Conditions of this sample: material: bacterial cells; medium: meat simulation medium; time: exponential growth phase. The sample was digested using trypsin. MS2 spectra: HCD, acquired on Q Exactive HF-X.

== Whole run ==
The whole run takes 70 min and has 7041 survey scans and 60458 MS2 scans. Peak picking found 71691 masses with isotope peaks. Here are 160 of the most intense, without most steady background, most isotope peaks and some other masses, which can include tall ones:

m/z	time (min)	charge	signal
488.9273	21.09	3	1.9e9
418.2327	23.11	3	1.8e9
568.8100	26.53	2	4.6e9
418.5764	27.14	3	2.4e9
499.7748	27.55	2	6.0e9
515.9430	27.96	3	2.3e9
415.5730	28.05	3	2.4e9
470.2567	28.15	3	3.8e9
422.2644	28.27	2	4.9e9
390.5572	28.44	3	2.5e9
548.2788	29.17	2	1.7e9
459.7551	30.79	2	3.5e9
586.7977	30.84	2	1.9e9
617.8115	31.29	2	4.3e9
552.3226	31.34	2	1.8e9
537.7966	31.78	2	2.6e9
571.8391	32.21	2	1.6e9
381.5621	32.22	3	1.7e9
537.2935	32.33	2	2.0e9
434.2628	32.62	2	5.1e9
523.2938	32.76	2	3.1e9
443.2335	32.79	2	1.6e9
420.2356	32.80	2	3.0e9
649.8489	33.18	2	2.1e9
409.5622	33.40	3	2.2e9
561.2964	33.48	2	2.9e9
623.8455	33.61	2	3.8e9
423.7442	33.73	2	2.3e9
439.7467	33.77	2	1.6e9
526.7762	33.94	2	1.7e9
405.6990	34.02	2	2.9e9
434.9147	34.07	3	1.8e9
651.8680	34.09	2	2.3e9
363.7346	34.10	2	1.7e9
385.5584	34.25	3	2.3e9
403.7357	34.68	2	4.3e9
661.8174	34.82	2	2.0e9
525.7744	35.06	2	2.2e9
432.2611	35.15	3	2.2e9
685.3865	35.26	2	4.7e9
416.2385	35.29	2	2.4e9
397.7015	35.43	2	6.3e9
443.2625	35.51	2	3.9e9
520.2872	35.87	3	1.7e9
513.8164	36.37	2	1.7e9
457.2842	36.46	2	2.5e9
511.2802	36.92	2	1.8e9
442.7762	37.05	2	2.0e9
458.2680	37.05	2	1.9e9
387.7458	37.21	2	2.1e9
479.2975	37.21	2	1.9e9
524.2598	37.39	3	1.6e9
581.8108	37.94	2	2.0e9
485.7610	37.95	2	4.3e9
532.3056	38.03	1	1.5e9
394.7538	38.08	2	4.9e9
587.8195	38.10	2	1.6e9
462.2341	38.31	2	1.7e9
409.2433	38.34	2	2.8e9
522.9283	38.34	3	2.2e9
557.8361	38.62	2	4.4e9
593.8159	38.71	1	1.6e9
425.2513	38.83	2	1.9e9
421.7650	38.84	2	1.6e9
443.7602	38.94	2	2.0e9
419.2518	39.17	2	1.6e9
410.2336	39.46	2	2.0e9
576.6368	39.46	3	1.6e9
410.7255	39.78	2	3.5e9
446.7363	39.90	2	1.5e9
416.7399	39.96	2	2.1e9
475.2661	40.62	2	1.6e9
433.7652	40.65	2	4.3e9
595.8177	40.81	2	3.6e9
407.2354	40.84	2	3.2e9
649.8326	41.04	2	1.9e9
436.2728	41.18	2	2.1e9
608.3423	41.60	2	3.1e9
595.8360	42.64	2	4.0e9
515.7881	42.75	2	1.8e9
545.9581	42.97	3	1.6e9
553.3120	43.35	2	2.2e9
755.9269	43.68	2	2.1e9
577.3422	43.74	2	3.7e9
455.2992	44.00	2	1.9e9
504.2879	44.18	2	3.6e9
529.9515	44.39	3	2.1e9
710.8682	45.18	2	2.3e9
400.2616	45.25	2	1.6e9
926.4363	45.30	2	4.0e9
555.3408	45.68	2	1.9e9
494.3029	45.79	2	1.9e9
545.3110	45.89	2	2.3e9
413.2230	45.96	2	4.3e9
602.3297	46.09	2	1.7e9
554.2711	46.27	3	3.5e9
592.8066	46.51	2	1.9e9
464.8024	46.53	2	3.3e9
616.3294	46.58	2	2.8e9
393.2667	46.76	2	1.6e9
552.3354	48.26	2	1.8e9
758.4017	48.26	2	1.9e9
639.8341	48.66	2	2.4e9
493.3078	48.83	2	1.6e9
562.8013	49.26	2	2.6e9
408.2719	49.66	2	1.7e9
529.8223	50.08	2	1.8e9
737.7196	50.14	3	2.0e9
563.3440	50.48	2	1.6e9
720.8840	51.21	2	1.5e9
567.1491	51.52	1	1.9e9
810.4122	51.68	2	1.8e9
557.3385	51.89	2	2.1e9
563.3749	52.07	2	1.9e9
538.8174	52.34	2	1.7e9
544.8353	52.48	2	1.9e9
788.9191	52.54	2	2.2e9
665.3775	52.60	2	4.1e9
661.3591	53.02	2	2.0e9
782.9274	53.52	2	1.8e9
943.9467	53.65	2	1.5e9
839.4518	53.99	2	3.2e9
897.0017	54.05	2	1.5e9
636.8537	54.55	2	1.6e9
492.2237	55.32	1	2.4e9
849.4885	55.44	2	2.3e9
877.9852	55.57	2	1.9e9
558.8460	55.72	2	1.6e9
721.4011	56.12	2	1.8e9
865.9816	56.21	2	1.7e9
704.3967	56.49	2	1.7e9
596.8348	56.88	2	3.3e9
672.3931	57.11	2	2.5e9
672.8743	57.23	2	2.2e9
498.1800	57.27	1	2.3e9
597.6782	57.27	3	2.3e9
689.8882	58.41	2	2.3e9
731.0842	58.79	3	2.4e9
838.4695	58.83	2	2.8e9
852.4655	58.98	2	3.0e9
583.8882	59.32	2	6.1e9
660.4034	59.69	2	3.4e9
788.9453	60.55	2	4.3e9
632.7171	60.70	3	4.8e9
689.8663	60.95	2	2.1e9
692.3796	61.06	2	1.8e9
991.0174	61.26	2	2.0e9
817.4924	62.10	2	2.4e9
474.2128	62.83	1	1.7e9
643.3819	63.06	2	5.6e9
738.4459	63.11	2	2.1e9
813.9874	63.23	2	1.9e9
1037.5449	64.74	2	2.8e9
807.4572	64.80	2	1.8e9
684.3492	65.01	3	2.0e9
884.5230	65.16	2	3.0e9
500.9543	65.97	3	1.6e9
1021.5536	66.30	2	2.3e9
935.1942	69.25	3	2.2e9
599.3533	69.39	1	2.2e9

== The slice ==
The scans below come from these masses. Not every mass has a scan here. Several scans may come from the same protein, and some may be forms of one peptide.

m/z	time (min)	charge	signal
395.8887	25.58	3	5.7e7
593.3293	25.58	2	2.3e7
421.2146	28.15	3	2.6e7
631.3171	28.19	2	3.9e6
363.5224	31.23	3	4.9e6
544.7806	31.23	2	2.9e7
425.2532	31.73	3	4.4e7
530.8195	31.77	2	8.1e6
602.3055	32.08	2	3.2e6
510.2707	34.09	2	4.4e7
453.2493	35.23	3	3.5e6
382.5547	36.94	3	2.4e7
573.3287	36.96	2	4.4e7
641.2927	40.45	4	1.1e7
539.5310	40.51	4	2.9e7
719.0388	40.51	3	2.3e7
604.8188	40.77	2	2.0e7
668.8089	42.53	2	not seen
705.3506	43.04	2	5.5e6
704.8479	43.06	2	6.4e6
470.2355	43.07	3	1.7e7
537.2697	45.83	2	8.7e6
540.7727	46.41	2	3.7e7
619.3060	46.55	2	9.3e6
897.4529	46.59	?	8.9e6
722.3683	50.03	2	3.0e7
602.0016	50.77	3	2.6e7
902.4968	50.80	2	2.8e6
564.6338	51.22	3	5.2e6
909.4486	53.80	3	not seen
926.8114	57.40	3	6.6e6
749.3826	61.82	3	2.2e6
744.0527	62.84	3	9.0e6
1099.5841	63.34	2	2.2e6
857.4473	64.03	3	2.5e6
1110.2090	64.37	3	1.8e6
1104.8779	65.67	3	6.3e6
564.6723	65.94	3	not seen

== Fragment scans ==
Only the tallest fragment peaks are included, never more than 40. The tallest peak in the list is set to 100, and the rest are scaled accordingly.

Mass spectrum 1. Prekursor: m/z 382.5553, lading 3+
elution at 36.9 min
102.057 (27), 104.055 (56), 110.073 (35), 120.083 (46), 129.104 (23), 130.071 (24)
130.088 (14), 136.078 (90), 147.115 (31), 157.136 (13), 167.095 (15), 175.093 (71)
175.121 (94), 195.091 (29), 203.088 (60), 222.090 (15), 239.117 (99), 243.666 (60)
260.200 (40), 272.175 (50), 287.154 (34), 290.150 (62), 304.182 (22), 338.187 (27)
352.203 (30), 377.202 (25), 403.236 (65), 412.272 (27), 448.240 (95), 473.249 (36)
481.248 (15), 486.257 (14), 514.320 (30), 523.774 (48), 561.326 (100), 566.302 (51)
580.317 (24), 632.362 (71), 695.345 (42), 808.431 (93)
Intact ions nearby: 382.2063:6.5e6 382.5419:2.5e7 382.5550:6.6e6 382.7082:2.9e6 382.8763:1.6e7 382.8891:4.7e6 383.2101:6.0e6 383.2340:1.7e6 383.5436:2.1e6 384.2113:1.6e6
Match: FRPLEQDIK [good, 90%]
From: Anaerobic ribonucleoside-triphosphate reductase (nrdD, A0A291BWD3)
Labelled peaks:
147.115	y1
260.200	y2
304.182	b2
514.320	b4
130.088	y1-NH3
486.257	y4-NH3
287.154	b2-NH3
377.202	b6-H2O++
120.083	immonium F

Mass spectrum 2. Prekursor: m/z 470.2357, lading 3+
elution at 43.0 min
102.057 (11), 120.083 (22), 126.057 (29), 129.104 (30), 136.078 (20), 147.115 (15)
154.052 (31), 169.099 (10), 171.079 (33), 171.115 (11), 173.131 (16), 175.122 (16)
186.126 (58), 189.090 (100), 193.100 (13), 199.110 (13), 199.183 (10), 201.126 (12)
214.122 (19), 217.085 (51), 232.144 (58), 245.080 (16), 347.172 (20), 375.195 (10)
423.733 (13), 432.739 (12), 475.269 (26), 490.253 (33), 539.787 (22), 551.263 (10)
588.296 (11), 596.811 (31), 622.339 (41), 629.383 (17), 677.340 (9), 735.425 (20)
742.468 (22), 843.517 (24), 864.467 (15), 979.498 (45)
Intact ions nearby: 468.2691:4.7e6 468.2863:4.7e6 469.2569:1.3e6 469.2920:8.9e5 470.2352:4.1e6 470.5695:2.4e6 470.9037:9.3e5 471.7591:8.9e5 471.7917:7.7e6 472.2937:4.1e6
Match: SENVDELFKDGR [firm, 99%]
From: Anaerobic ribonucleoside-triphosphate reductase (nrdD, A0A291BWD3)
Labelled peaks:
175.122	y1
232.144	y2
347.172	y3
475.269	y4
622.339	y5
735.425	y6
864.467	y7
432.739	y7++
979.498	y8
490.253	y8++
539.787	y9++
596.811	y10++
217.085	b2
423.733	y7-H2O++
588.296	y10-NH3++
189.090	a2
186.126	internal NV-CO
214.122	internal NV
245.080	internal DE
102.057	immonium E
120.083	immonium F

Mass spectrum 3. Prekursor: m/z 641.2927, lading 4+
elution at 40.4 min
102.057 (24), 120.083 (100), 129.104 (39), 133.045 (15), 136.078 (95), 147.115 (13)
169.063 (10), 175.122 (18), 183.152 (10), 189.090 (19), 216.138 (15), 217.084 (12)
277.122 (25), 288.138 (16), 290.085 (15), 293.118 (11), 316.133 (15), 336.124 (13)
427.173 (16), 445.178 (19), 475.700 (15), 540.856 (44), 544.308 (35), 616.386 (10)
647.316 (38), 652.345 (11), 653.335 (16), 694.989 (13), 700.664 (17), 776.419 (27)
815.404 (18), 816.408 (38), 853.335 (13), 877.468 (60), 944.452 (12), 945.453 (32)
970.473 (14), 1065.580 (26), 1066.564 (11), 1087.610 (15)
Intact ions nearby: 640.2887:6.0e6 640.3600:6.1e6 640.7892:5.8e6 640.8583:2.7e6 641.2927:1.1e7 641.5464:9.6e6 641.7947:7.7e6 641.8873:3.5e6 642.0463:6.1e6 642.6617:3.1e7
Match: EGFEC(cam)PEC(cam)HNTNPLTC(cam)DVVKR [good, 90%]
From: Anaerobic ribonucleoside-triphosphate reductase (nrdD, A0A291BWD3)
Labelled peaks:
175.122	y1
616.386	y5
776.419	y6
877.468	y7
1087.610	y9
544.308	y9++
970.473	y16++
647.316	y16+++
700.664	y17+++
169.063	b2-H2O
316.133	b3-H2O
445.178	b4-H2O
102.057	a1
277.122	internal FE
290.085	internal EC(cam)
120.083	immonium F
133.045	immonium C(cam)

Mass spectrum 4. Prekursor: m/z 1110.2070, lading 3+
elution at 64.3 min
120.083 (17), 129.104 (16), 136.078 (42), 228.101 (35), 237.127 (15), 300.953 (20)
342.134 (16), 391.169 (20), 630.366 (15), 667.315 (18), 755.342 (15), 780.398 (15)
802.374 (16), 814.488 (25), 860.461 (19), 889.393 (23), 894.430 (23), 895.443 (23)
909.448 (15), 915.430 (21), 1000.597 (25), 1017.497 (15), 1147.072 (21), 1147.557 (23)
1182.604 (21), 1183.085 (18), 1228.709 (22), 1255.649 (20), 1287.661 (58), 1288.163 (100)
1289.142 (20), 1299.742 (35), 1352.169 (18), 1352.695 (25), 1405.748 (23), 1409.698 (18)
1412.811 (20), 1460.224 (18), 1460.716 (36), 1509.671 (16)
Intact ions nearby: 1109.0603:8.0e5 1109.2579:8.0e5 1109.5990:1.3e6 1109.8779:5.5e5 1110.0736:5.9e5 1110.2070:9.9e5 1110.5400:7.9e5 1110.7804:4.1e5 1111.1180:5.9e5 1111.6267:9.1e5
Match: GSTYTDEPLAFLLDDSEIKETISPYYM(ox)GR with an M+1 precursor [tentative, 60%]
From: GNAT family N-acetyltransferase (CNY62_07445, A0A1D2L1U7), if the peptide is right
Labelled peaks:
889.393	y7
1147.072	y19++
1287.661	y22++
1409.698	y24++
1460.224	y25++
894.430	y15-NH3++
228.101	b3-H2O
391.169	b4-H2O
342.134	internal DEP
120.083	immonium F
136.078	immonium Y
1288.163	y22++ iso1
1460.716	y25++ iso1

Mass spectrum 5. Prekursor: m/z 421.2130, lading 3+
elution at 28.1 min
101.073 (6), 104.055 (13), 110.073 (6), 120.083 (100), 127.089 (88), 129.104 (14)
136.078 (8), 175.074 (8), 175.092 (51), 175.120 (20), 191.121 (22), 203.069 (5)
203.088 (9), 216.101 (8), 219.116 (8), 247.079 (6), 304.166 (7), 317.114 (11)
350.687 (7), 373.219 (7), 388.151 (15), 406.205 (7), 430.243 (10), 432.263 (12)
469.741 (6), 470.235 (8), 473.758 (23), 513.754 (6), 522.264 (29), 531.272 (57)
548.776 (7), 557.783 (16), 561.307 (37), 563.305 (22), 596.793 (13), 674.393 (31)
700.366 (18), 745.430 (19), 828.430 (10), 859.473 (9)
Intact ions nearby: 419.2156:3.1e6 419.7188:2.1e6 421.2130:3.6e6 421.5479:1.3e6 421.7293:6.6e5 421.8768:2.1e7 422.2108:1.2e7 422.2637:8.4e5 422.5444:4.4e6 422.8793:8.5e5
Match: FASQQHGSMIR [firm, 99%]
From: GNAT family N-acetyltransferase (CNY62_07445, A0A1D2L1U7)
Labelled peaks:
175.120	y1
563.305	y5
700.366	y6
350.687	y6++
828.430	y7
522.264	y9++
557.783	y10++
219.116	b2
406.205	y7-NH3++
469.741	y8-H2O++
470.235	y8-NH3++
513.754	y9-NH3++
548.776	y10-H2O++
191.121	a2
101.073	immonium Q
104.055	immonium M
110.073	immonium H
120.083	immonium F
Probably mixed in: AMDSNAIEKER/3 at m/z 421.88, with b2 203.088, y2 304.166, y3 432.263, y4 561.307, y5 674.393, y6 745.430, y7 859.473

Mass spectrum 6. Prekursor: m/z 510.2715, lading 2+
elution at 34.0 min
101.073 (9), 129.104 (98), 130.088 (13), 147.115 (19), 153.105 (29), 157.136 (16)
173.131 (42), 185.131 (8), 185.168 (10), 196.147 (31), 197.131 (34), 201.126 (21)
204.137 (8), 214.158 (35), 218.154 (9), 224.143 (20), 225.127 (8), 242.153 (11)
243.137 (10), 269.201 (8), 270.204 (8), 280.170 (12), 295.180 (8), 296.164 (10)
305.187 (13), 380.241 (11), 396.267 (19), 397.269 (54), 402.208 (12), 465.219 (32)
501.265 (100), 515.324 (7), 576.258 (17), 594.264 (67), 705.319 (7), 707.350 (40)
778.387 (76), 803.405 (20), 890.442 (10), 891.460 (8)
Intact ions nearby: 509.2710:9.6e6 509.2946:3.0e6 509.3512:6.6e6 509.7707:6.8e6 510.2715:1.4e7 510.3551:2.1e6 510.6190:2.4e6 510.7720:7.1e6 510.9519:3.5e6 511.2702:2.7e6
Match: QLALEC(cam)SAK [firm, 99%]
From: Anaerobic ribonucleoside-triphosphate reductase (nrdD, A0A291BWD3)
Labelled peaks:
147.115	y1
218.154	y2
305.187	y3
465.219	y4
594.264	y5
707.350	y6
778.387	y7
242.153	b2
129.104	y1-H2O
130.088	y1-NH3
201.126	y2-NH3
576.258	y5-H2O
224.143	b2-H2O
225.127	b2-NH3
295.180	b3-H2O
296.164	b3-NH3
101.073	a1
214.158	a2
501.265	precursor-H2O++
157.136	internal LA-CO
185.131	internal LA
243.137	internal LE

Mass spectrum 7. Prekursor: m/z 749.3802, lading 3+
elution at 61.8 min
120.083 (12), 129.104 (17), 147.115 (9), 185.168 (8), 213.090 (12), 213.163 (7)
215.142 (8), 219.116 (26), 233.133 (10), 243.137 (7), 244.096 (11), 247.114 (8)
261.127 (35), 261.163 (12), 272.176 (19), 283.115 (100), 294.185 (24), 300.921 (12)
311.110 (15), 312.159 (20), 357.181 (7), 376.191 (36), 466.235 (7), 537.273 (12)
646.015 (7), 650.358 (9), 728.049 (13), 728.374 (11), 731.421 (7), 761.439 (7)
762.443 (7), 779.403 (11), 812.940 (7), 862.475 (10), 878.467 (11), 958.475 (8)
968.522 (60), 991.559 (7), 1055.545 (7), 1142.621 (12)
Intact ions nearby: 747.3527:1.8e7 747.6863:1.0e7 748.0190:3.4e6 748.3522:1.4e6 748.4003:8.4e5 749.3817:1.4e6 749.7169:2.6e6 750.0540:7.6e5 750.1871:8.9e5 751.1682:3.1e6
Match: M(ox)YPDVLNYDKLVEIAGDFK [good, 90%]
From: Anaerobic ribonucleoside-triphosphate reductase (nrdD, A0A291BWD3)
Labelled peaks:
147.115	y1
294.185	y2
466.235	y4
537.273	y5
650.358	y6
779.403	y7
878.467	y8
991.559	y9
812.940	y14++
862.475	y15++
968.522	y17++
646.015	y17+++
311.110	b2
129.104	y1-H2O
283.115	a2
728.049	precursor-CH4SO+++
185.168	internal VL-CO
213.090	internal PD
213.163	internal VL
215.142	internal EI-CO
233.133	internal YP-CO
243.137	internal EI
244.096	internal AGD
261.127	internal YP
312.159	internal PDV
357.181	internal IAGD
120.083	immonium F

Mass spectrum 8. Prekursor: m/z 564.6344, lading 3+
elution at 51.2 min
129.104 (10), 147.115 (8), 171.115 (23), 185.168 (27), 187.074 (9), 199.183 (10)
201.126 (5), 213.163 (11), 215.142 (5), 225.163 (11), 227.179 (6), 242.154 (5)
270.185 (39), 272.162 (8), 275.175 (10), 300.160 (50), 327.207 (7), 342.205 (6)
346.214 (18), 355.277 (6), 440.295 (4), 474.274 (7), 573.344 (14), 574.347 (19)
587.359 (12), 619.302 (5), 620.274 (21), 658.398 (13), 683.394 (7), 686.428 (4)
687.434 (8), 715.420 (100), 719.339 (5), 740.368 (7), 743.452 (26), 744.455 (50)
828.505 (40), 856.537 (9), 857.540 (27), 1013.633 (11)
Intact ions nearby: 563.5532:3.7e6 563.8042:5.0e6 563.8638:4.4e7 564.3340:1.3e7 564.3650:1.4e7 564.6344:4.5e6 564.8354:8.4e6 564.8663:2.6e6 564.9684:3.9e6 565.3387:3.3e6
Match: LVEIAGDFKVPMGC(cam)R [good, 90%]
From: Anaerobic ribonucleoside-triphosphate reductase (nrdD, A0A291BWD3)
Labelled peaks:
620.274	y5
719.339	y6
619.302	y11++
740.368	y13++
213.163	b2
342.205	b3
185.168	a2
Probably mixed in: IGVIGLGGIAQK/2 at m/z 563.36, with y1 147.115, b2 171.115, b3 270.185, y2 275.175, y3 346.214, b5 440.295, y6 573.344, y7 686.428, y8 743.452, y9 856.537

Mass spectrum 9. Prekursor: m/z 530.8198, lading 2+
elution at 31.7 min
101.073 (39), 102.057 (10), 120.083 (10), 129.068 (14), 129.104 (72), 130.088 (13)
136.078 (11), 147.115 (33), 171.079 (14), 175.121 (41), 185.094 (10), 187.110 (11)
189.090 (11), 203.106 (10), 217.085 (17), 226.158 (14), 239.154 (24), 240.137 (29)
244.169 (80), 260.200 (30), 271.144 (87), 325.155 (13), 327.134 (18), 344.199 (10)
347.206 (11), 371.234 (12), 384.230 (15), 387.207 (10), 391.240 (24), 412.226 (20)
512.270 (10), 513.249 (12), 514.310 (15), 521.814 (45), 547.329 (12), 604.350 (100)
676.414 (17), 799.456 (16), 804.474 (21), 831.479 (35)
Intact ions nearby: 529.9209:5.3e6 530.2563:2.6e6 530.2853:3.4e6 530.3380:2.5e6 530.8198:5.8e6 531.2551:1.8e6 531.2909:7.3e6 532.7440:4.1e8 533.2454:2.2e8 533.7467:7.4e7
Match: QKQTAIFPK [firm, 99%]
From: Anaerobic ribonucleoside-triphosphate reductase (nrdD, A0A291BWD3)
Labelled peaks:
147.115	y1
244.169	y2
391.240	y3
676.414	y6
804.474	y7
129.104	y1-H2O
130.088	y1-NH3
226.158	y2-H2O
239.154	b2-H2O
240.137	b2-NH3
799.456	b7-H2O
101.073	a1
521.814	precursor-H2O++
120.083	immonium F
Probably mixed in: ETGGIGTVATR/2 at m/z 531.29, with y1 175.121, y3 347.206, y5 547.329, y6 604.350, y9 831.479

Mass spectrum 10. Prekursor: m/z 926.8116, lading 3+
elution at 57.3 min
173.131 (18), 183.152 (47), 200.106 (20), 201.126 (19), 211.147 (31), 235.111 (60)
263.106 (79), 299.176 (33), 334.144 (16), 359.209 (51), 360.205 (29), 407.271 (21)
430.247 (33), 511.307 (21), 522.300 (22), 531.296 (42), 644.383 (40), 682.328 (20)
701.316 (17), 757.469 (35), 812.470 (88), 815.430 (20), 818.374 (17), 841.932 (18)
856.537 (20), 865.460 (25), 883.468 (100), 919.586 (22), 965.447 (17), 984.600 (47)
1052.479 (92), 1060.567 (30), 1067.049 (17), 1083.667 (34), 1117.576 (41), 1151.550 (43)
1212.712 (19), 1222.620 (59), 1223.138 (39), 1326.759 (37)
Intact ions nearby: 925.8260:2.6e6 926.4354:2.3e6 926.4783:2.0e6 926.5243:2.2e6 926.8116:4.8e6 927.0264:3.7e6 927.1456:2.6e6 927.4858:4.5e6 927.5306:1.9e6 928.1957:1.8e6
Match: DFAPLTSGGFIHYC(cam)EYPVLVHNLK with an M+1 precursor [good, 90%]
From: Anaerobic ribonucleoside-triphosphate reductase (nrdD, A0A291BWD3)
Labelled peaks:
511.307	y4
919.586	y8
1067.049	y18++
1117.576	y19++
815.430	y21+++
263.106	b2
334.144	b3
235.111	a2

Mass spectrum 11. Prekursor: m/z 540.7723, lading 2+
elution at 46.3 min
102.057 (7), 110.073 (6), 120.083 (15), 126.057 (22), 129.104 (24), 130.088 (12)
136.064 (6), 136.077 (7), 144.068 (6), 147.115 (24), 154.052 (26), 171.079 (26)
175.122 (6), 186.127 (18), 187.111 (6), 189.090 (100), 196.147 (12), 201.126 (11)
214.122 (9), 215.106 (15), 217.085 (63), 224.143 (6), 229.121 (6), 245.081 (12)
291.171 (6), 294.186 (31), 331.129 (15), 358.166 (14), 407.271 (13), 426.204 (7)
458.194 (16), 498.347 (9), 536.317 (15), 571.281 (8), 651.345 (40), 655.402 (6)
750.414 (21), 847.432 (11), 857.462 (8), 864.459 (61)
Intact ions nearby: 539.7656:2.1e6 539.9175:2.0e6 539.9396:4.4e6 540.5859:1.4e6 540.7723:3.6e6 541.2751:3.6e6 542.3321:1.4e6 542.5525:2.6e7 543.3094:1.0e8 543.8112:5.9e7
Compared with scan 2, this peptide measures about 328.16 Da lighter. Recurring here: scan 2's b2. Moved by the same mass: that scan's y4 to 147.115 (y1 here), y5 to 294.186 (y2 here), y6 to 407.271 (y3 here), y7 to 536.317 (y4 here), y8 to 651.345 (y5 here).
Match: SENVDELFK [firm, 99%]
From: Anaerobic ribonucleoside-triphosphate reductase (nrdD, A0A291BWD3)
Labelled peaks:
147.115	y1
294.186	y2
407.271	y3
536.317	y4
651.345	y5
750.414	y6
864.459	y7
217.085	b2
331.129	b3
129.104	y1-H2O
130.088	y1-NH3
847.432	y7-NH3
189.090	a2
186.127	internal NV-CO
187.111	internal VD-CO
214.122	internal NV
215.106	internal VD
245.081	internal DE
358.166	internal DEL
458.194	internal ENVD
102.057	immonium E
120.083	immonium F

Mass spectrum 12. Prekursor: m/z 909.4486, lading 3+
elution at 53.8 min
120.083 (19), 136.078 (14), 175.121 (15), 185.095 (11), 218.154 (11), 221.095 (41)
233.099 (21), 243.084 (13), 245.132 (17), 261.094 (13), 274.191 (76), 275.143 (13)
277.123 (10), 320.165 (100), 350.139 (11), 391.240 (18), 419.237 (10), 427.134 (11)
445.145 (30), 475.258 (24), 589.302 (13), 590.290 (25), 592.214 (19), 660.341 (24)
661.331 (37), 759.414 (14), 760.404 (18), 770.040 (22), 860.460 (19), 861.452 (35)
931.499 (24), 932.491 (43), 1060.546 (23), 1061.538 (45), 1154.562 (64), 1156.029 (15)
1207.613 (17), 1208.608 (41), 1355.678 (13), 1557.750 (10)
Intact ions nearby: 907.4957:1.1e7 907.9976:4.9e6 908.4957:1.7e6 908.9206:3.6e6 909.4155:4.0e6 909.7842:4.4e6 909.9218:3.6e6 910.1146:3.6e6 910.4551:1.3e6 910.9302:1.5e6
Match: YGVVPFITDKDYYQNSFHYDVR [tentative, 60%]
From: Anaerobic ribonucleoside-triphosphate reductase (nrdD, A0A291BWD3), if the peptide is right
Labelled peaks:
175.121	y1
274.191	y2
1154.562	y18++
221.095	b2
320.165	b3
419.237	b4
391.240	a4
120.083	immonium F
136.078	immonium Y
Probably mixed in: EMSDFFEATVANGAEAK/2 at m/z 908.92, with y2 218.154, b2 261.094, y5 475.258, y6 589.302, y7 660.341, y8 759.414, y9 860.460, y10 931.499, y11 1060.546, y12 1207.613

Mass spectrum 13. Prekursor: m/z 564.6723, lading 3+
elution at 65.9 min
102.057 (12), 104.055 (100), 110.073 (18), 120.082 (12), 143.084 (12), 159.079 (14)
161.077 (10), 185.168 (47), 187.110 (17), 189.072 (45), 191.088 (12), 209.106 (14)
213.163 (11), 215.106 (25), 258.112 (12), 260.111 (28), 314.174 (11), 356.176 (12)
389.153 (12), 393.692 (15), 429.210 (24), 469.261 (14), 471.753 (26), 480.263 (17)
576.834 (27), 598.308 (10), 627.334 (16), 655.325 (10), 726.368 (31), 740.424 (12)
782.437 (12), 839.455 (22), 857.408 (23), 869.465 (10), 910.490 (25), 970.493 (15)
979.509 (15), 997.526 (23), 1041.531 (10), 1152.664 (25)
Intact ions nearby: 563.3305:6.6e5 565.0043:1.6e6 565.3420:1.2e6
Match: IVDVLPFLEKFPFK [tentative, 60%]
From: GNAT family N-acetyltransferase (CNY62_07445, A0A1D2L1U7), if the peptide is right
Labelled peaks:
1152.664	y9
576.834	y9++
740.424	y12++
213.163	b2
185.168	a2
120.082	immonium F

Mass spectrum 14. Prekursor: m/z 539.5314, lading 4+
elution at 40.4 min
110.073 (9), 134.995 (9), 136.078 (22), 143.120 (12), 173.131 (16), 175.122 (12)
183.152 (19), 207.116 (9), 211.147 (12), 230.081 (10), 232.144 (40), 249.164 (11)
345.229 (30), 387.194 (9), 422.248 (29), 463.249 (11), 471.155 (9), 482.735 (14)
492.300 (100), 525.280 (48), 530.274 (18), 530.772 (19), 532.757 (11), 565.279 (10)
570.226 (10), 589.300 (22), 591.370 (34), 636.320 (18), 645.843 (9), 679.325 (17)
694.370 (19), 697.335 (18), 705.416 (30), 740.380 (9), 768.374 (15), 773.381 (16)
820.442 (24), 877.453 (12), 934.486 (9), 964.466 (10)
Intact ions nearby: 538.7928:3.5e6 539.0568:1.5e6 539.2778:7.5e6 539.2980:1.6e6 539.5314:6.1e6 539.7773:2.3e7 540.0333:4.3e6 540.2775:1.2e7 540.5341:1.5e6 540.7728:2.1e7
Match: EARPENAPILYQHGAFGER [good, 90%]
From: Anaerobic ribonucleoside-triphosphate reductase (nrdD, A0A291BWD3)
Labelled peaks:
175.122	y1
636.320	y6
773.381	y7
387.194	y7++
532.757	y9++
589.300	y10++
645.843	y11++
694.370	y12++
463.249	y12+++
697.335	b6
768.374	b7
565.279	b5-H2O
679.325	b6-H2O
740.380	a7
110.073	immonium H
136.078	immonium Y

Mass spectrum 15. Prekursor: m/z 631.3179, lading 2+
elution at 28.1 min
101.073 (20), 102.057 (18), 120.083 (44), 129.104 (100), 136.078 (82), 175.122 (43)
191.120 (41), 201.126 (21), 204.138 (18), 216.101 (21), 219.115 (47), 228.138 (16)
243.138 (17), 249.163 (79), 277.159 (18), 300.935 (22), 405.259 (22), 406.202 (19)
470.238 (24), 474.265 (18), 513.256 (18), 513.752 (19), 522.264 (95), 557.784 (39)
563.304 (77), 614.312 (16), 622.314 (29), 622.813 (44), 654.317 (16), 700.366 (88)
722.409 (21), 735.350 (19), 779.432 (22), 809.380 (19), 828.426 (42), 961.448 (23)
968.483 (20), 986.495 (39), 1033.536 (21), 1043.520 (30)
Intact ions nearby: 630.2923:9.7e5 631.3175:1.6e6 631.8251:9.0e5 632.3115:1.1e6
The same neutral mass as scan 5, in a different charge state and at about the same time. Shared peaks include scan 5's b2, y1, y5, y6, y7, y9++ and y10++.
Match: FASQQHGSMIR [firm, 99%]
From: GNAT family N-acetyltransferase (CNY62_07445, A0A1D2L1U7)
Labelled peaks:
175.122	y1
563.304	y5
700.366	y6
828.426	y7
1043.520	y9
522.264	y9++
557.784	y10++
219.115	b2
406.202	y7-NH3++
470.238	y8-NH3++
513.256	y9-H2O++
513.752	y9-NH3++
191.120	a2
622.314	precursor-H2O++
216.101	internal SQ
101.073	immonium Q
120.083	immonium F
622.813	precursor-H2O++ iso1

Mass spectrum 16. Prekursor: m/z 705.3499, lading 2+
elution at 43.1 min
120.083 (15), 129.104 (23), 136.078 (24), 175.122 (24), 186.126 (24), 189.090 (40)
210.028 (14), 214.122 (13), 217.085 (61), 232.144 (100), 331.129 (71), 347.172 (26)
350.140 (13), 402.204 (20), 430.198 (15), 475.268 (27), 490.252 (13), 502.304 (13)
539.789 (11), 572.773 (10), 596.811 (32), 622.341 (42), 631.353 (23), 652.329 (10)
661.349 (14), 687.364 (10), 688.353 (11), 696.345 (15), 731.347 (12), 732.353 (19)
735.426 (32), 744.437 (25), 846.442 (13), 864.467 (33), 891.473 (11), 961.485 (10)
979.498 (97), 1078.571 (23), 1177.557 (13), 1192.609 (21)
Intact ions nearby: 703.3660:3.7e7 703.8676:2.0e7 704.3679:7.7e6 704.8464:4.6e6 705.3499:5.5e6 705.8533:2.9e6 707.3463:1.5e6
Match: SENVDELFKDGR with an M+1 precursor [firm, 99%]
From: Anaerobic ribonucleoside-triphosphate reductase (nrdD, A0A291BWD3)
Labelled peaks:
175.122	y1
232.144	y2
347.172	y3
475.268	y4
622.341	y5
735.426	y6
864.467	y7
979.498	y8
490.252	y8++
1078.571	y9
539.789	y9++
1192.609	y10
596.811	y10++
217.085	b2
331.129	b3
430.198	b4
1177.557	b10
961.485	y8-H2O
652.329	y11-H2O++
189.090	a2
402.204	a4
186.126	internal NV-CO
214.122	internal NV
120.083	immonium F

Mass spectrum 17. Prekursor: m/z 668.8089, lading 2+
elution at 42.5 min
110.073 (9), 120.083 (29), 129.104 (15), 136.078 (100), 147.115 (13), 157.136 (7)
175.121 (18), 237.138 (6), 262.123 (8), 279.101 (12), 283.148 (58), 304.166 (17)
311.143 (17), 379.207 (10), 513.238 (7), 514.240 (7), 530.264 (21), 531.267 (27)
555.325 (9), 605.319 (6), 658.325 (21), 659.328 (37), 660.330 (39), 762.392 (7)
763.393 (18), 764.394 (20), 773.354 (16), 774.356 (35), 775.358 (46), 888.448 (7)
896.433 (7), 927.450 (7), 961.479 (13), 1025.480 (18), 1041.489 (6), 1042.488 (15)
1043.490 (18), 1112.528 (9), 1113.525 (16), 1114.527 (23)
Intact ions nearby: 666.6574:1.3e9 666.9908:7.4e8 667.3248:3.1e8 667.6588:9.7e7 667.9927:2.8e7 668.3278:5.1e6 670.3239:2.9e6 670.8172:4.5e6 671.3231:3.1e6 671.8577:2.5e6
Match: YFEEQM(ox)ITMK with an M+1 precursor [tentative, 40%]
From: Anaerobic ribonucleoside-triphosphate reductase (nrdD, A0A291BWD3), if the peptide is right
Labelled peaks:
147.115	y1
379.207	y3
896.433	y7
1025.480	y8
513.238	y8++
311.143	b2
129.104	y1-H2O
961.479	y8-CH4SO
283.148	a2
120.083	immonium F
136.078	immonium Y

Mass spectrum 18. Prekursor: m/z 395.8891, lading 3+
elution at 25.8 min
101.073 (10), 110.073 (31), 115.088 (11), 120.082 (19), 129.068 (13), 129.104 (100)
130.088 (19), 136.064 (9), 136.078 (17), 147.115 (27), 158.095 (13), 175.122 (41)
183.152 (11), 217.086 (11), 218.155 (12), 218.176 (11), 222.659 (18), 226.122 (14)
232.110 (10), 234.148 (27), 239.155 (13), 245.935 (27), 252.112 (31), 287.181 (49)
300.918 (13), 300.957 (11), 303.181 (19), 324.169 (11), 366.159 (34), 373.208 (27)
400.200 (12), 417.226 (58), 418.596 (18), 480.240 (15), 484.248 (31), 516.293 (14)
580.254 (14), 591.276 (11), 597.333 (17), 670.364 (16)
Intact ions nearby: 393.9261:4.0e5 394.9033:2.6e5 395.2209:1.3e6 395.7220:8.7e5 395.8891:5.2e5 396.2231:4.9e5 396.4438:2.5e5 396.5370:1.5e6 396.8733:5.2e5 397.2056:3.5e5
Match: NKEGQLVNAGR [good, 90%]
From: Anaerobic ribonucleoside-triphosphate reductase (nrdD, A0A291BWD3)
Labelled peaks:
175.122	y1
303.181	y3
417.226	y4
516.293	y5
670.364	b6
158.095	y1-NH3
400.200	y4-NH3
226.122	b2-NH3
101.073	immonium Q

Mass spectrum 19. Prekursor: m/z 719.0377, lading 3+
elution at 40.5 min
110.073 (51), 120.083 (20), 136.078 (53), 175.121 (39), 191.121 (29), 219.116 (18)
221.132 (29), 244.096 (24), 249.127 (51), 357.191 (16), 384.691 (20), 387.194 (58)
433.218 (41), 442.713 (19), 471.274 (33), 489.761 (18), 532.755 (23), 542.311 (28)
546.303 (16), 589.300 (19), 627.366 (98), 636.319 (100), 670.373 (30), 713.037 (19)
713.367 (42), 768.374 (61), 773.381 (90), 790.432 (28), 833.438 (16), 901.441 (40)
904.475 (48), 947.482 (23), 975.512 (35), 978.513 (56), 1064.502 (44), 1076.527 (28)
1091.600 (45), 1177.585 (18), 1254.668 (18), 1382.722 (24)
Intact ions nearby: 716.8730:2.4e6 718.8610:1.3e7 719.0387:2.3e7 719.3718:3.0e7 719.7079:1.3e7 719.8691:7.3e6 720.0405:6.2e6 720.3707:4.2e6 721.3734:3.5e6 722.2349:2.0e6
The same neutral mass as scan 14, in a different charge state and at about the same time. The peaks in common include that scan's b7, y1, y6, y7, y7++, y9++ and y10++.
Match: EARPENAPILYQHGAFGER [firm, 99%]
From: Anaerobic ribonucleoside-triphosphate reductase (nrdD, A0A291BWD3)
Labelled peaks:
175.121	y1
636.319	y6
773.381	y7
387.194	y7++
901.441	y8
1064.502	y9
532.755	y9++
1177.585	y10
589.300	y10++
357.191	b3
768.374	b7
384.691	b7++
433.218	b8++
978.513	b9
489.761	b9++
1091.600	b10
546.303	b10++
1254.668	b11
1382.722	b12
442.713	y8-NH3++
219.116	b4-NH3++
713.037	precursor-H2O+++
713.367	precursor-NH3+++
244.096	internal EN
110.073	immonium H
120.083	immonium F
136.078	immonium Y

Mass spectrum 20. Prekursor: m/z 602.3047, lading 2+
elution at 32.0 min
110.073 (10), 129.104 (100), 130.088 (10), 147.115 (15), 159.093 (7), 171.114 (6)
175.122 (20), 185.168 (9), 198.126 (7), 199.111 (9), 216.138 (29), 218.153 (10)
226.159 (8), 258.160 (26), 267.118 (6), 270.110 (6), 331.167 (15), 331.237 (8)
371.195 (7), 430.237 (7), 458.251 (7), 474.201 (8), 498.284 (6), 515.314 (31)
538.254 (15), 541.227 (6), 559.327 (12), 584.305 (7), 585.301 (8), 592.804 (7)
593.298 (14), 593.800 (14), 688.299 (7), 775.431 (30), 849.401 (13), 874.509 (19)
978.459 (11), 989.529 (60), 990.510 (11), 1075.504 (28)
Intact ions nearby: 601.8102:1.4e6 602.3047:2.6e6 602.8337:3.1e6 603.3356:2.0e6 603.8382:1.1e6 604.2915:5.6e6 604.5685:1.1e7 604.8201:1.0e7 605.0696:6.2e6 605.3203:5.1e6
Match: ASEWVDPSRR with an M+1 precursor [fair, 70%]
From: Anaerobic ribonucleoside-triphosphate reductase (nrdD, A0A291BWD3), if the peptide is right
Labelled peaks:
175.122	y1
515.314	y4
458.251	y7++
474.201	b4
688.299	b6
498.284	y4-NH3
270.110	b3-H2O
592.804	precursor-H2O++
593.298	precursor-NH3++
159.093	immonium W
593.800	precursor-NH3++ iso1

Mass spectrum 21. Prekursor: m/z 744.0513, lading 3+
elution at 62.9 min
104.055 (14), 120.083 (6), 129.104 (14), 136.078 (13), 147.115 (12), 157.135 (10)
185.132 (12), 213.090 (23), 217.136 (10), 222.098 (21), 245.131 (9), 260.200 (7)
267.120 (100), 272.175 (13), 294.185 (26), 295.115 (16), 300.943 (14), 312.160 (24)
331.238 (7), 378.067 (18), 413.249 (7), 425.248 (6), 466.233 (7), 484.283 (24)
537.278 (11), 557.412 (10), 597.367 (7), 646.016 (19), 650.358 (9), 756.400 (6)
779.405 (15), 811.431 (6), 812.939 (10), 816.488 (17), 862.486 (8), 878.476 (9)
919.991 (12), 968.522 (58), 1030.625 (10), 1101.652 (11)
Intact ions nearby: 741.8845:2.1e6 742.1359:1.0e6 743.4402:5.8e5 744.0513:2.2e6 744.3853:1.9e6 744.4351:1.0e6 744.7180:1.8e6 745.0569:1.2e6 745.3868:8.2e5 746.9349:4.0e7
Against scan 7, this peptide measures about 15.99 Da lighter. Shared peaks include that scan's y5, y6, y7, y8, y14++, y15++, y17++ and y17+++. Moved by the same mass: scan 7's b2 to 295.115.
Match: MYPDVLNYDKLVEIAGDFK [firm, 99%]
From: Anaerobic ribonucleoside-triphosphate reductase (nrdD, A0A291BWD3)
Labelled peaks:
147.115	y1
294.185	y2
466.233	y4
537.278	y5
650.358	y6
779.405	y7
878.476	y8
756.400	y13++
812.939	y14++
862.486	y15++
919.991	y16++
968.522	y17++
646.016	y17+++
295.115	b2
129.104	y1-H2O
1101.652	y10-H2O
267.120	a2
157.135	internal IA-CO
185.132	internal IA
213.090	internal PD
312.160	internal PDV
425.248	internal PDVL
104.055	immonium M
120.083	immonium F
136.078	immonium Y

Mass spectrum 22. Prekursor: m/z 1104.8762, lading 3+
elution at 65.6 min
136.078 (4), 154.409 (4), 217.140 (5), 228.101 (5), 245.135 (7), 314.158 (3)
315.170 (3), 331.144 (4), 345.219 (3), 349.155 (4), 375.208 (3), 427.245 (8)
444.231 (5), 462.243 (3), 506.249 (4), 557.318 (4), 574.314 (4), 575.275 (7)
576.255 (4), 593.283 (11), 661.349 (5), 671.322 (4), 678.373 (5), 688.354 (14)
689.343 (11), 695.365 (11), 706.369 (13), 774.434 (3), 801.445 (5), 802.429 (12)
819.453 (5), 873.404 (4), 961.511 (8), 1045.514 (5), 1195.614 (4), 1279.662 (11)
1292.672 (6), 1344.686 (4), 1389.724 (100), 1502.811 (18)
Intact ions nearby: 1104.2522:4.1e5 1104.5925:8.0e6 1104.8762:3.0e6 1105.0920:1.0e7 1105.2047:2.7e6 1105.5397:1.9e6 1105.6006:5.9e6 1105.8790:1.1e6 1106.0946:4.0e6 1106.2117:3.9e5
Match: GSTYTDEPLAFLLDDSEIKETISPYYMGR with an M+1 precursor [tentative, 40%]
From: GNAT family N-acetyltransferase (CNY62_07445, A0A1D2L1U7), if the peptide is right
Labelled peaks:
873.404	y7
1344.686	y11
1279.662	y22++
228.101	b3-H2O
136.078	immonium Y

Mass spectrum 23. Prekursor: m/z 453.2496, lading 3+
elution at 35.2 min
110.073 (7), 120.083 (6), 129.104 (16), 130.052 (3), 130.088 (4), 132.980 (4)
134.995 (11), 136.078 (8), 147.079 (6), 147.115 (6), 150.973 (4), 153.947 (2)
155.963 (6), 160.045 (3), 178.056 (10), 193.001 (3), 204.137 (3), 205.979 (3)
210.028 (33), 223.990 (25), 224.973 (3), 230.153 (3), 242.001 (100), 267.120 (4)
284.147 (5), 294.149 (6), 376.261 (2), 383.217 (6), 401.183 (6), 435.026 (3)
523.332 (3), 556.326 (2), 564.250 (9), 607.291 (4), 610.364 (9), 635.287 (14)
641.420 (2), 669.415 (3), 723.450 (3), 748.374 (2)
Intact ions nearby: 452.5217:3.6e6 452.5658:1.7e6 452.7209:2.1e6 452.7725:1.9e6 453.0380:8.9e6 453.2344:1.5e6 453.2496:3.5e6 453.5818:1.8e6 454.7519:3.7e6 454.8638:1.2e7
Match: RDEYALSFTKK [firm, 99%]
From: Anaerobic ribonucleoside-triphosphate reductase (nrdD, A0A291BWD3)
Labelled peaks:
147.115	y1
376.261	y3
523.332	y4
610.364	y5
723.450	y6
401.183	b3
564.250	b4
635.287	b5
748.374	b6
129.104	y1-H2O
130.088	y1-NH3
607.291	a5
120.083	immonium F
136.078	immonium Y

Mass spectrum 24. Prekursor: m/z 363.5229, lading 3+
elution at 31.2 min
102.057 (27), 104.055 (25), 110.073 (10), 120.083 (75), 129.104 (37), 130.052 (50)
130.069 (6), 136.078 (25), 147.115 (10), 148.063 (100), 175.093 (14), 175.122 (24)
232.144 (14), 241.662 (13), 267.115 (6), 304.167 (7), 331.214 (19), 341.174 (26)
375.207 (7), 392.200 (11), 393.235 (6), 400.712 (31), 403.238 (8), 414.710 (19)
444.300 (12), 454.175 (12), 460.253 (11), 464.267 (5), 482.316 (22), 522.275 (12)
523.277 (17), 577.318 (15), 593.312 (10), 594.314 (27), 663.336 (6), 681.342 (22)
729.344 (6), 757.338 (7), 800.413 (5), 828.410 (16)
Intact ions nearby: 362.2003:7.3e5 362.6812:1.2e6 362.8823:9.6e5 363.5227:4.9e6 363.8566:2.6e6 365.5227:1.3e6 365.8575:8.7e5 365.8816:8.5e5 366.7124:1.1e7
Match: VKHSGGDFIE [good, 90%]
From: Anaerobic ribonucleoside-triphosphate reductase (nrdD, A0A291BWD3)
Labelled peaks:
148.063	y1
681.342	b7
341.174	b7++
828.410	b8
414.710	b8++
130.052	y1-H2O
663.336	b7-H2O
800.413	a8
102.057	immonium E
110.073	immonium H
120.083	immonium F

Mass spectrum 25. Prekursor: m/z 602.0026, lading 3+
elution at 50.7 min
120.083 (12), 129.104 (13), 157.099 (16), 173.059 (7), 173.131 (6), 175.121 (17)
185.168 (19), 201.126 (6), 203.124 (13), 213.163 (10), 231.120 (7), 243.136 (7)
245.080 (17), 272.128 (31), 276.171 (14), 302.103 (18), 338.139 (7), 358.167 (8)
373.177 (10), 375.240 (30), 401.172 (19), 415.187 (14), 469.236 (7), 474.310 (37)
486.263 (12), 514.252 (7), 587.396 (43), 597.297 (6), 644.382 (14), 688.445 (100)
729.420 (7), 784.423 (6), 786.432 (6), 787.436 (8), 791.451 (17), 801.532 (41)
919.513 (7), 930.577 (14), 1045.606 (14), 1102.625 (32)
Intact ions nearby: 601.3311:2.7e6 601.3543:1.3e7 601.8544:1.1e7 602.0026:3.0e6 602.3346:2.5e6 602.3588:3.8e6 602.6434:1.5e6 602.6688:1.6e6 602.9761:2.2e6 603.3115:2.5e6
Match: LVNKDDVTQFNELLR [good, 90%]
From: GNAT family N-acetyltransferase (CNY62_07445, A0A1D2L1U7)
Labelled peaks:
175.121	y1
644.382	y5
791.451	y6
919.513	y7
213.163	b2
185.168	a2
120.083	immonium F
Probably mixed in: VGDELTLVVTR/2 at m/z 601.35, with b2 157.099, b3 272.128, y2 276.171, y3 375.240, b4 401.172, y4 474.310, y5 587.396, y6 688.445, y7 801.532, y8 930.577, y9 1045.606, y10 1102.625

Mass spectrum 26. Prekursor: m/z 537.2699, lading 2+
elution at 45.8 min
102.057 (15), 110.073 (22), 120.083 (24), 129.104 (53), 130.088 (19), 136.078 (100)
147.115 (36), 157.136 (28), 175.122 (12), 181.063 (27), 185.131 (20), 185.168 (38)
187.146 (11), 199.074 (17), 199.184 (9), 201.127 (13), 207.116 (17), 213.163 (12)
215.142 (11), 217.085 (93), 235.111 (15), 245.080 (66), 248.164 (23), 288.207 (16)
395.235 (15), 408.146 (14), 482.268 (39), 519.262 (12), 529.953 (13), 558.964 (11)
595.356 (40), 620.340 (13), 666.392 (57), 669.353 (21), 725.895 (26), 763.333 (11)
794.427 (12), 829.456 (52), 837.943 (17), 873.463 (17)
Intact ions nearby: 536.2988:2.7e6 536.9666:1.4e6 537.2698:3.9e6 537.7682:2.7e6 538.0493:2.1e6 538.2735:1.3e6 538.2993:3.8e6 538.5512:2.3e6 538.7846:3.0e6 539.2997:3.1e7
Match: DEYALSFTK [firm, 99%]
From: Anaerobic ribonucleoside-triphosphate reductase (nrdD, A0A291BWD3)
Labelled peaks:
147.115	y1
248.164	y2
395.235	y3
482.268	y4
595.356	y5
666.392	y6
829.456	y7
245.080	b2
408.146	b3
129.104	y1-H2O
130.088	y1-NH3
217.085	a2
157.136	internal AL-CO
185.131	internal AL
201.127	internal LS
207.116	internal YA-CO
235.111	internal YA
102.057	immonium E
120.083	immonium F
136.078	immonium Y

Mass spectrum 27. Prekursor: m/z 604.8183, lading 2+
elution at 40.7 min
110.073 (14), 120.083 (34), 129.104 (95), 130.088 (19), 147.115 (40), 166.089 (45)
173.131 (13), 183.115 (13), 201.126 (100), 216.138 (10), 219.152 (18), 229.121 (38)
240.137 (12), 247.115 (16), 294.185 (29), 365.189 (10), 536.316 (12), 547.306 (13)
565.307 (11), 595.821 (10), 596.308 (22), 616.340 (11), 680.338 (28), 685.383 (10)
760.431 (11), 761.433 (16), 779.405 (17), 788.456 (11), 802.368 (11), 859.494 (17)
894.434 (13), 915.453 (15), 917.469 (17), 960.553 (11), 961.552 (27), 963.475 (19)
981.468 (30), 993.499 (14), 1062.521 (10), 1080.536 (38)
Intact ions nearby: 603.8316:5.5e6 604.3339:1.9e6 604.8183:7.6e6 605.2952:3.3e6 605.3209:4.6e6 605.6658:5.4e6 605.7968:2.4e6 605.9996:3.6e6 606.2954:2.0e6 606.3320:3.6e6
Relative to scan 11, this peptide measures about 128.09 Da heavier. The peaks in common include scan 11's y1, y2 and y4.
Match: KSENVDELFK [firm, 99%]
From: Anaerobic ribonucleoside-triphosphate reductase (nrdD, A0A291BWD3)
Labelled peaks:
147.115	y1
294.185	y2
536.316	y4
993.499	y8
1080.536	y9
216.138	b2
802.368	b7
915.453	b8
1062.521	b9
129.104	y1-H2O
130.088	y1-NH3
596.308	precursor-NH3++
120.083	immonium F
Probably mixed in: DLSDVDSIM(ox)AK/2 at m/z 605.30, with b2 229.121, y3 365.189, y5 565.307, y6 680.338, y7 779.405, y8 894.434, y9 981.468

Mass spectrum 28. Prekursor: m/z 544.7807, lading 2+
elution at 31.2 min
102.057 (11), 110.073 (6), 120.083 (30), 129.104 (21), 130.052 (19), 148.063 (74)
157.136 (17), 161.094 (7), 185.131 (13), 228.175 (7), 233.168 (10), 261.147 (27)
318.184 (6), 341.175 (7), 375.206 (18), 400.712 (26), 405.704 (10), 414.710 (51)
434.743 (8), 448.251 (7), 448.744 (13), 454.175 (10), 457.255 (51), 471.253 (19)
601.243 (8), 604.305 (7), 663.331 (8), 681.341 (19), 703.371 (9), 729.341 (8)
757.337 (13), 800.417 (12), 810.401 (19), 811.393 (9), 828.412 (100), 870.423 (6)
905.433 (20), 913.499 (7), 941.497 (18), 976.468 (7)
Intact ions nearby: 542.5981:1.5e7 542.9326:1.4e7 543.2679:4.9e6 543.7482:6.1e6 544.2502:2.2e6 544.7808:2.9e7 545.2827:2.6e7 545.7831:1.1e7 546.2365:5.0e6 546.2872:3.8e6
The same neutral mass as scan 24, at another charge and at about the same time. The peaks in common include scan 24's b7, b7++, b8, b8++ and y1.
Match: VKHSGGDFIE [good, 90%]
From: Anaerobic ribonucleoside-triphosphate reductase (nrdD, A0A291BWD3)
Labelled peaks:
148.063	y1
261.147	y2
228.175	b2
681.341	b7
341.175	b7++
828.412	b8
414.710	b8++
941.497	b9
471.253	b9++
130.052	y1-H2O
663.331	b7-H2O
810.401	b8-H2O
811.393	b8-NH3
405.704	b8-H2O++
800.417	a8
913.499	a9
102.057	immonium E
110.073	immonium H
120.083	immonium F
Probably mixed in: LASDVEDNVK/2 at m/z 545.28, with b2 185.131, y5 604.305, y6 703.371, y8 905.433, y9 976.468

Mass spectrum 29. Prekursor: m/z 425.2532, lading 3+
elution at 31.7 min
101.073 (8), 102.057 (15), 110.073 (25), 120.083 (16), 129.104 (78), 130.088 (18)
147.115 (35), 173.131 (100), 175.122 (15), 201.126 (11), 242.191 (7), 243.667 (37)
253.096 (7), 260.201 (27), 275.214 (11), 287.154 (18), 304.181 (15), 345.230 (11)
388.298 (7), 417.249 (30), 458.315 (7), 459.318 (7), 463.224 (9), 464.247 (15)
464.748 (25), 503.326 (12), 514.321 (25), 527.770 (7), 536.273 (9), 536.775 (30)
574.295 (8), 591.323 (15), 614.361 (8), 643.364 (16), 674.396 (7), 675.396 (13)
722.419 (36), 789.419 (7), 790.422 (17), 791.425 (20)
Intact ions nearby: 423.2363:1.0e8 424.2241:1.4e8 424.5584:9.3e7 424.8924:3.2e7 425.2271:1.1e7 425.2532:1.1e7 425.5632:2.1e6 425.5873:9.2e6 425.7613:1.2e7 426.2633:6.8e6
Against scan 1, the neutral mass is about 128.09 Da heavier. Recurring here: that scan's b2, b4 and y1. Moved by the same mass: that scan's y2 to 388.298 (y3 here).
Match: FRPLEQDIKK [firm, 99%]
From: Anaerobic ribonucleoside-triphosphate reductase (nrdD, A0A291BWD3)
Labelled peaks:
147.115	y1
275.214	y2
388.298	y3
503.326	y4
304.181	b2
514.321	b4
643.364	b5
129.104	y1-H2O
130.088	y1-NH3
614.361	y5-NH3
287.154	b2-NH3
101.073	immonium Q
102.057	immonium E
120.083	immonium F

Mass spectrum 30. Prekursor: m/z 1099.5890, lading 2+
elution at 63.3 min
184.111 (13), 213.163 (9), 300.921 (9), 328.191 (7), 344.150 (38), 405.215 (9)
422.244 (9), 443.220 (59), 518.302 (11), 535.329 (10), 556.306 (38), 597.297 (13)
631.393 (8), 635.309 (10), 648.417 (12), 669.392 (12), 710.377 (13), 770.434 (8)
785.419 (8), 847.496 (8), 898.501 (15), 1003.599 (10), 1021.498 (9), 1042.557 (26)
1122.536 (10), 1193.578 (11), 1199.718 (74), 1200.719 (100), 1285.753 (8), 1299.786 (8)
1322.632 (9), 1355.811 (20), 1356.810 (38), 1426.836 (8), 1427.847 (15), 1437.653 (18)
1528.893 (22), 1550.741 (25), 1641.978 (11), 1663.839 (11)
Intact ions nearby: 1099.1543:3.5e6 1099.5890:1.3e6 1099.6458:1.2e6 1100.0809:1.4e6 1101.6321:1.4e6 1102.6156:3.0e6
Match: NPPILILDEATSALDTETER [good, 90%]
From: Putative ABC lipid transporter (ATP-binding protein) (ywjA, A0A2X0S8B6)
Labelled peaks:
405.215	y3
635.309	y5
1021.498	y9
1122.536	y10
1193.578	y11
597.297	y11++
1322.632	y12
1437.653	y13
1550.741	y14
1663.839	y15
1042.557	y19++
422.244	b4
535.329	b5
648.417	b6
518.302	b5-NH3
631.393	b6-NH3
184.111	a2

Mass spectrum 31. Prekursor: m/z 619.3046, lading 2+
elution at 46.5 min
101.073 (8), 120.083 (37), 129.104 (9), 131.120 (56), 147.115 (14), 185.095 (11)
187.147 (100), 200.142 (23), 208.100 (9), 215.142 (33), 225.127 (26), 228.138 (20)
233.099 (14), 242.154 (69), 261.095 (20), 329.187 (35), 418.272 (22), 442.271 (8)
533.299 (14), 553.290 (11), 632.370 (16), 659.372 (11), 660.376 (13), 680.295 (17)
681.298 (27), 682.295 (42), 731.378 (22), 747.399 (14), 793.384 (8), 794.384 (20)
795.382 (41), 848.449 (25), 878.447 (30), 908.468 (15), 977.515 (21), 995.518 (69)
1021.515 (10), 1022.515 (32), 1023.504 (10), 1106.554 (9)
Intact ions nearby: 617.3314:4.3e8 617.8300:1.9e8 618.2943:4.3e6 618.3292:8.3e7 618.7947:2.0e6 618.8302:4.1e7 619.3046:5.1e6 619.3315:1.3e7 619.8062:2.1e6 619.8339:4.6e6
Match: EMVFLNEEAR [good, 85%]
From: GNAT family N-acetyltransferase (CNY62_07445, A0A1D2L1U7)
Labelled peaks:
731.378	y6
878.447	y7
977.515	y8
261.095	b2
233.099	a2
120.083	immonium F

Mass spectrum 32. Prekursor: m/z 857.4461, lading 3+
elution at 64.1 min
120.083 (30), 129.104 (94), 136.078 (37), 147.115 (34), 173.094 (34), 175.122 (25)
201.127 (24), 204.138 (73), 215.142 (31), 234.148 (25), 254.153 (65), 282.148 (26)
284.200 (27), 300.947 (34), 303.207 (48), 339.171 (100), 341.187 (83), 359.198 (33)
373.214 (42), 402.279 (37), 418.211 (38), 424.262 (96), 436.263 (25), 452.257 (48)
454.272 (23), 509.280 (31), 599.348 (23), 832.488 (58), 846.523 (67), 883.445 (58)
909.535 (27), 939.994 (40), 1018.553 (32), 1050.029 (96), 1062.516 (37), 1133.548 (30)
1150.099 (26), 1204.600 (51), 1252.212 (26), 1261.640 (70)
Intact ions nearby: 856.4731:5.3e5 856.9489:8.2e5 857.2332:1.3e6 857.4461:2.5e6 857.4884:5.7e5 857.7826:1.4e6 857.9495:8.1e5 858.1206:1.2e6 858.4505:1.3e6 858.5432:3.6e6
Match: ATVSIGYIGLYEVAAHFYGANPEK [good, 90%]
From: Anaerobic ribonucleoside-triphosphate reductase (nrdD, A0A291BWD3)
Labelled peaks:
147.115	y1
373.214	y3
1062.516	y9
1133.548	y10
1204.600	y11
883.445	y16++
939.994	y17++
1050.029	y19++
1150.099	y21++
173.094	b2
359.198	b4
129.104	y1-H2O
254.153	b3-H2O
341.187	b4-H2O
454.272	b5-H2O
284.200	internal IGL
120.083	immonium F
136.078	immonium Y

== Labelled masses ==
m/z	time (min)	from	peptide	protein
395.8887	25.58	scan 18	NKEGQLVNAGR	nrdD
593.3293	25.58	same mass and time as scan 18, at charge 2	NKEGQLVNAGR	nrdD
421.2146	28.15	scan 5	FASQQHGSMIR	GNAT family N-acetyltransferase (A0A1D2L1U7)
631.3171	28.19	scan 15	FASQQHGSMIR	GNAT family N-acetyltransferase (A0A1D2L1U7)
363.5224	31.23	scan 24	VKHSGGDFIE	nrdD
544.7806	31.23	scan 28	VKHSGGDFIE	nrdD
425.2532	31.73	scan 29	FRPLEQDIKK	nrdD
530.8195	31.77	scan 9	QKQTAIFPK	nrdD
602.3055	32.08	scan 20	ASEWVDPSRR with an M+1 precursor (uncertain)	nrdD, if the peptide is right
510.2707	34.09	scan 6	QLALEC(cam)SAK	nrdD
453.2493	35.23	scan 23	RDEYALSFTKK	nrdD
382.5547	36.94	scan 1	FRPLEQDIK	nrdD
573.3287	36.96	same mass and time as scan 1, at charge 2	FRPLEQDIK	nrdD
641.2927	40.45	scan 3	EGFEC(cam)PEC(cam)HNTNPLTC(cam)DVVKR	nrdD
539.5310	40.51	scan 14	EARPENAPILYQHGAFGER	nrdD
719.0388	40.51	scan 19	EARPENAPILYQHGAFGER	nrdD
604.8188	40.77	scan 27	KSENVDELFK	nrdD
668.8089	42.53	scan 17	YFEEQM(ox)ITMK with an M+1 precursor (only a guess)	nrdD, if the peptide is right
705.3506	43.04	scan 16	SENVDELFKDGR with an M+1 precursor	nrdD
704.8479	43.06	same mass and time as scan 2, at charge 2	SENVDELFKDGR	nrdD
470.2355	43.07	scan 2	SENVDELFKDGR	nrdD
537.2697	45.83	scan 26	DEYALSFTK	nrdD
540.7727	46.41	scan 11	SENVDELFK	nrdD
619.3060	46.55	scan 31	EMVFLNEEAR	GNAT family N-acetyltransferase (A0A1D2L1U7)
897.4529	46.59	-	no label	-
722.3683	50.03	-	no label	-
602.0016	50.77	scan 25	LVNKDDVTQFNELLR	GNAT family N-acetyltransferase (A0A1D2L1U7)
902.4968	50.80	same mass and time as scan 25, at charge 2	LVNKDDVTQFNELLR	GNAT family N-acetyltransferase (A0A1D2L1U7)
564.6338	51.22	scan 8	LVEIAGDFKVPMGC(cam)R	nrdD
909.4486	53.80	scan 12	YGVVPFITDKDYYQNSFHYDVR (uncertain)	nrdD, if the peptide is right
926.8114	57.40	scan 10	DFAPLTSGGFIHYC(cam)EYPVLVHNLK with an M+1 precursor	nrdD
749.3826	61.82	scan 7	M(ox)YPDVLNYDKLVEIAGDFK	nrdD
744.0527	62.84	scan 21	MYPDVLNYDKLVEIAGDFK	nrdD
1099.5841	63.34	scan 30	NPPILILDEATSALDTETER	ywjA
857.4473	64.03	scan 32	ATVSIGYIGLYEVAAHFYGANPEK	nrdD
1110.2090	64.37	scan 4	GSTYTDEPLAFLLDDSEIKETISPYYM(ox)GR with an M+1 precursor (uncertain)	GNAT family N-acetyltransferase (A0A1D2L1U7), if the peptide is right
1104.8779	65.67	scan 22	GSTYTDEPLAFLLDDSEIKETISPYYMGR with an M+1 precursor (only a guess)	GNAT family N-acetyltransferase (A0A1D2L1U7), if the peptide is right
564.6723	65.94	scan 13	IVDVLPFLEKFPFK (uncertain)	GNAT family N-acetyltransferase (A0A1D2L1U7), if the peptide is right

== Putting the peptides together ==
- Scans 1, 2, 3, 6, 7, 8, 9, 10, 11, 14, 16, 18, 19, 21, 23, 24, 26, 27, 28, 29 and 32: 17 peptides of Anaerobic ribonucleoside-triphosphate reductase (nrdD, A0A291BWD3). These scans cover residues 7-16, 167-177, 233-241, 263-271, 273-297, 305-315, 363-381, 384-420, 507-530, 569-589 and 614-623 of its 623 residues. Scans 12, 17 and 20 may belong here too.
- Scans 5, 15, 25 and 31: 3 peptides of GNAT family N-acetyltransferase (CNY62_07445, A0A1D2L1U7). These scans cover residues 14-28, 185-195 and 240-249 of its 406 residues. Scans 4, 13 and 22 may belong here too.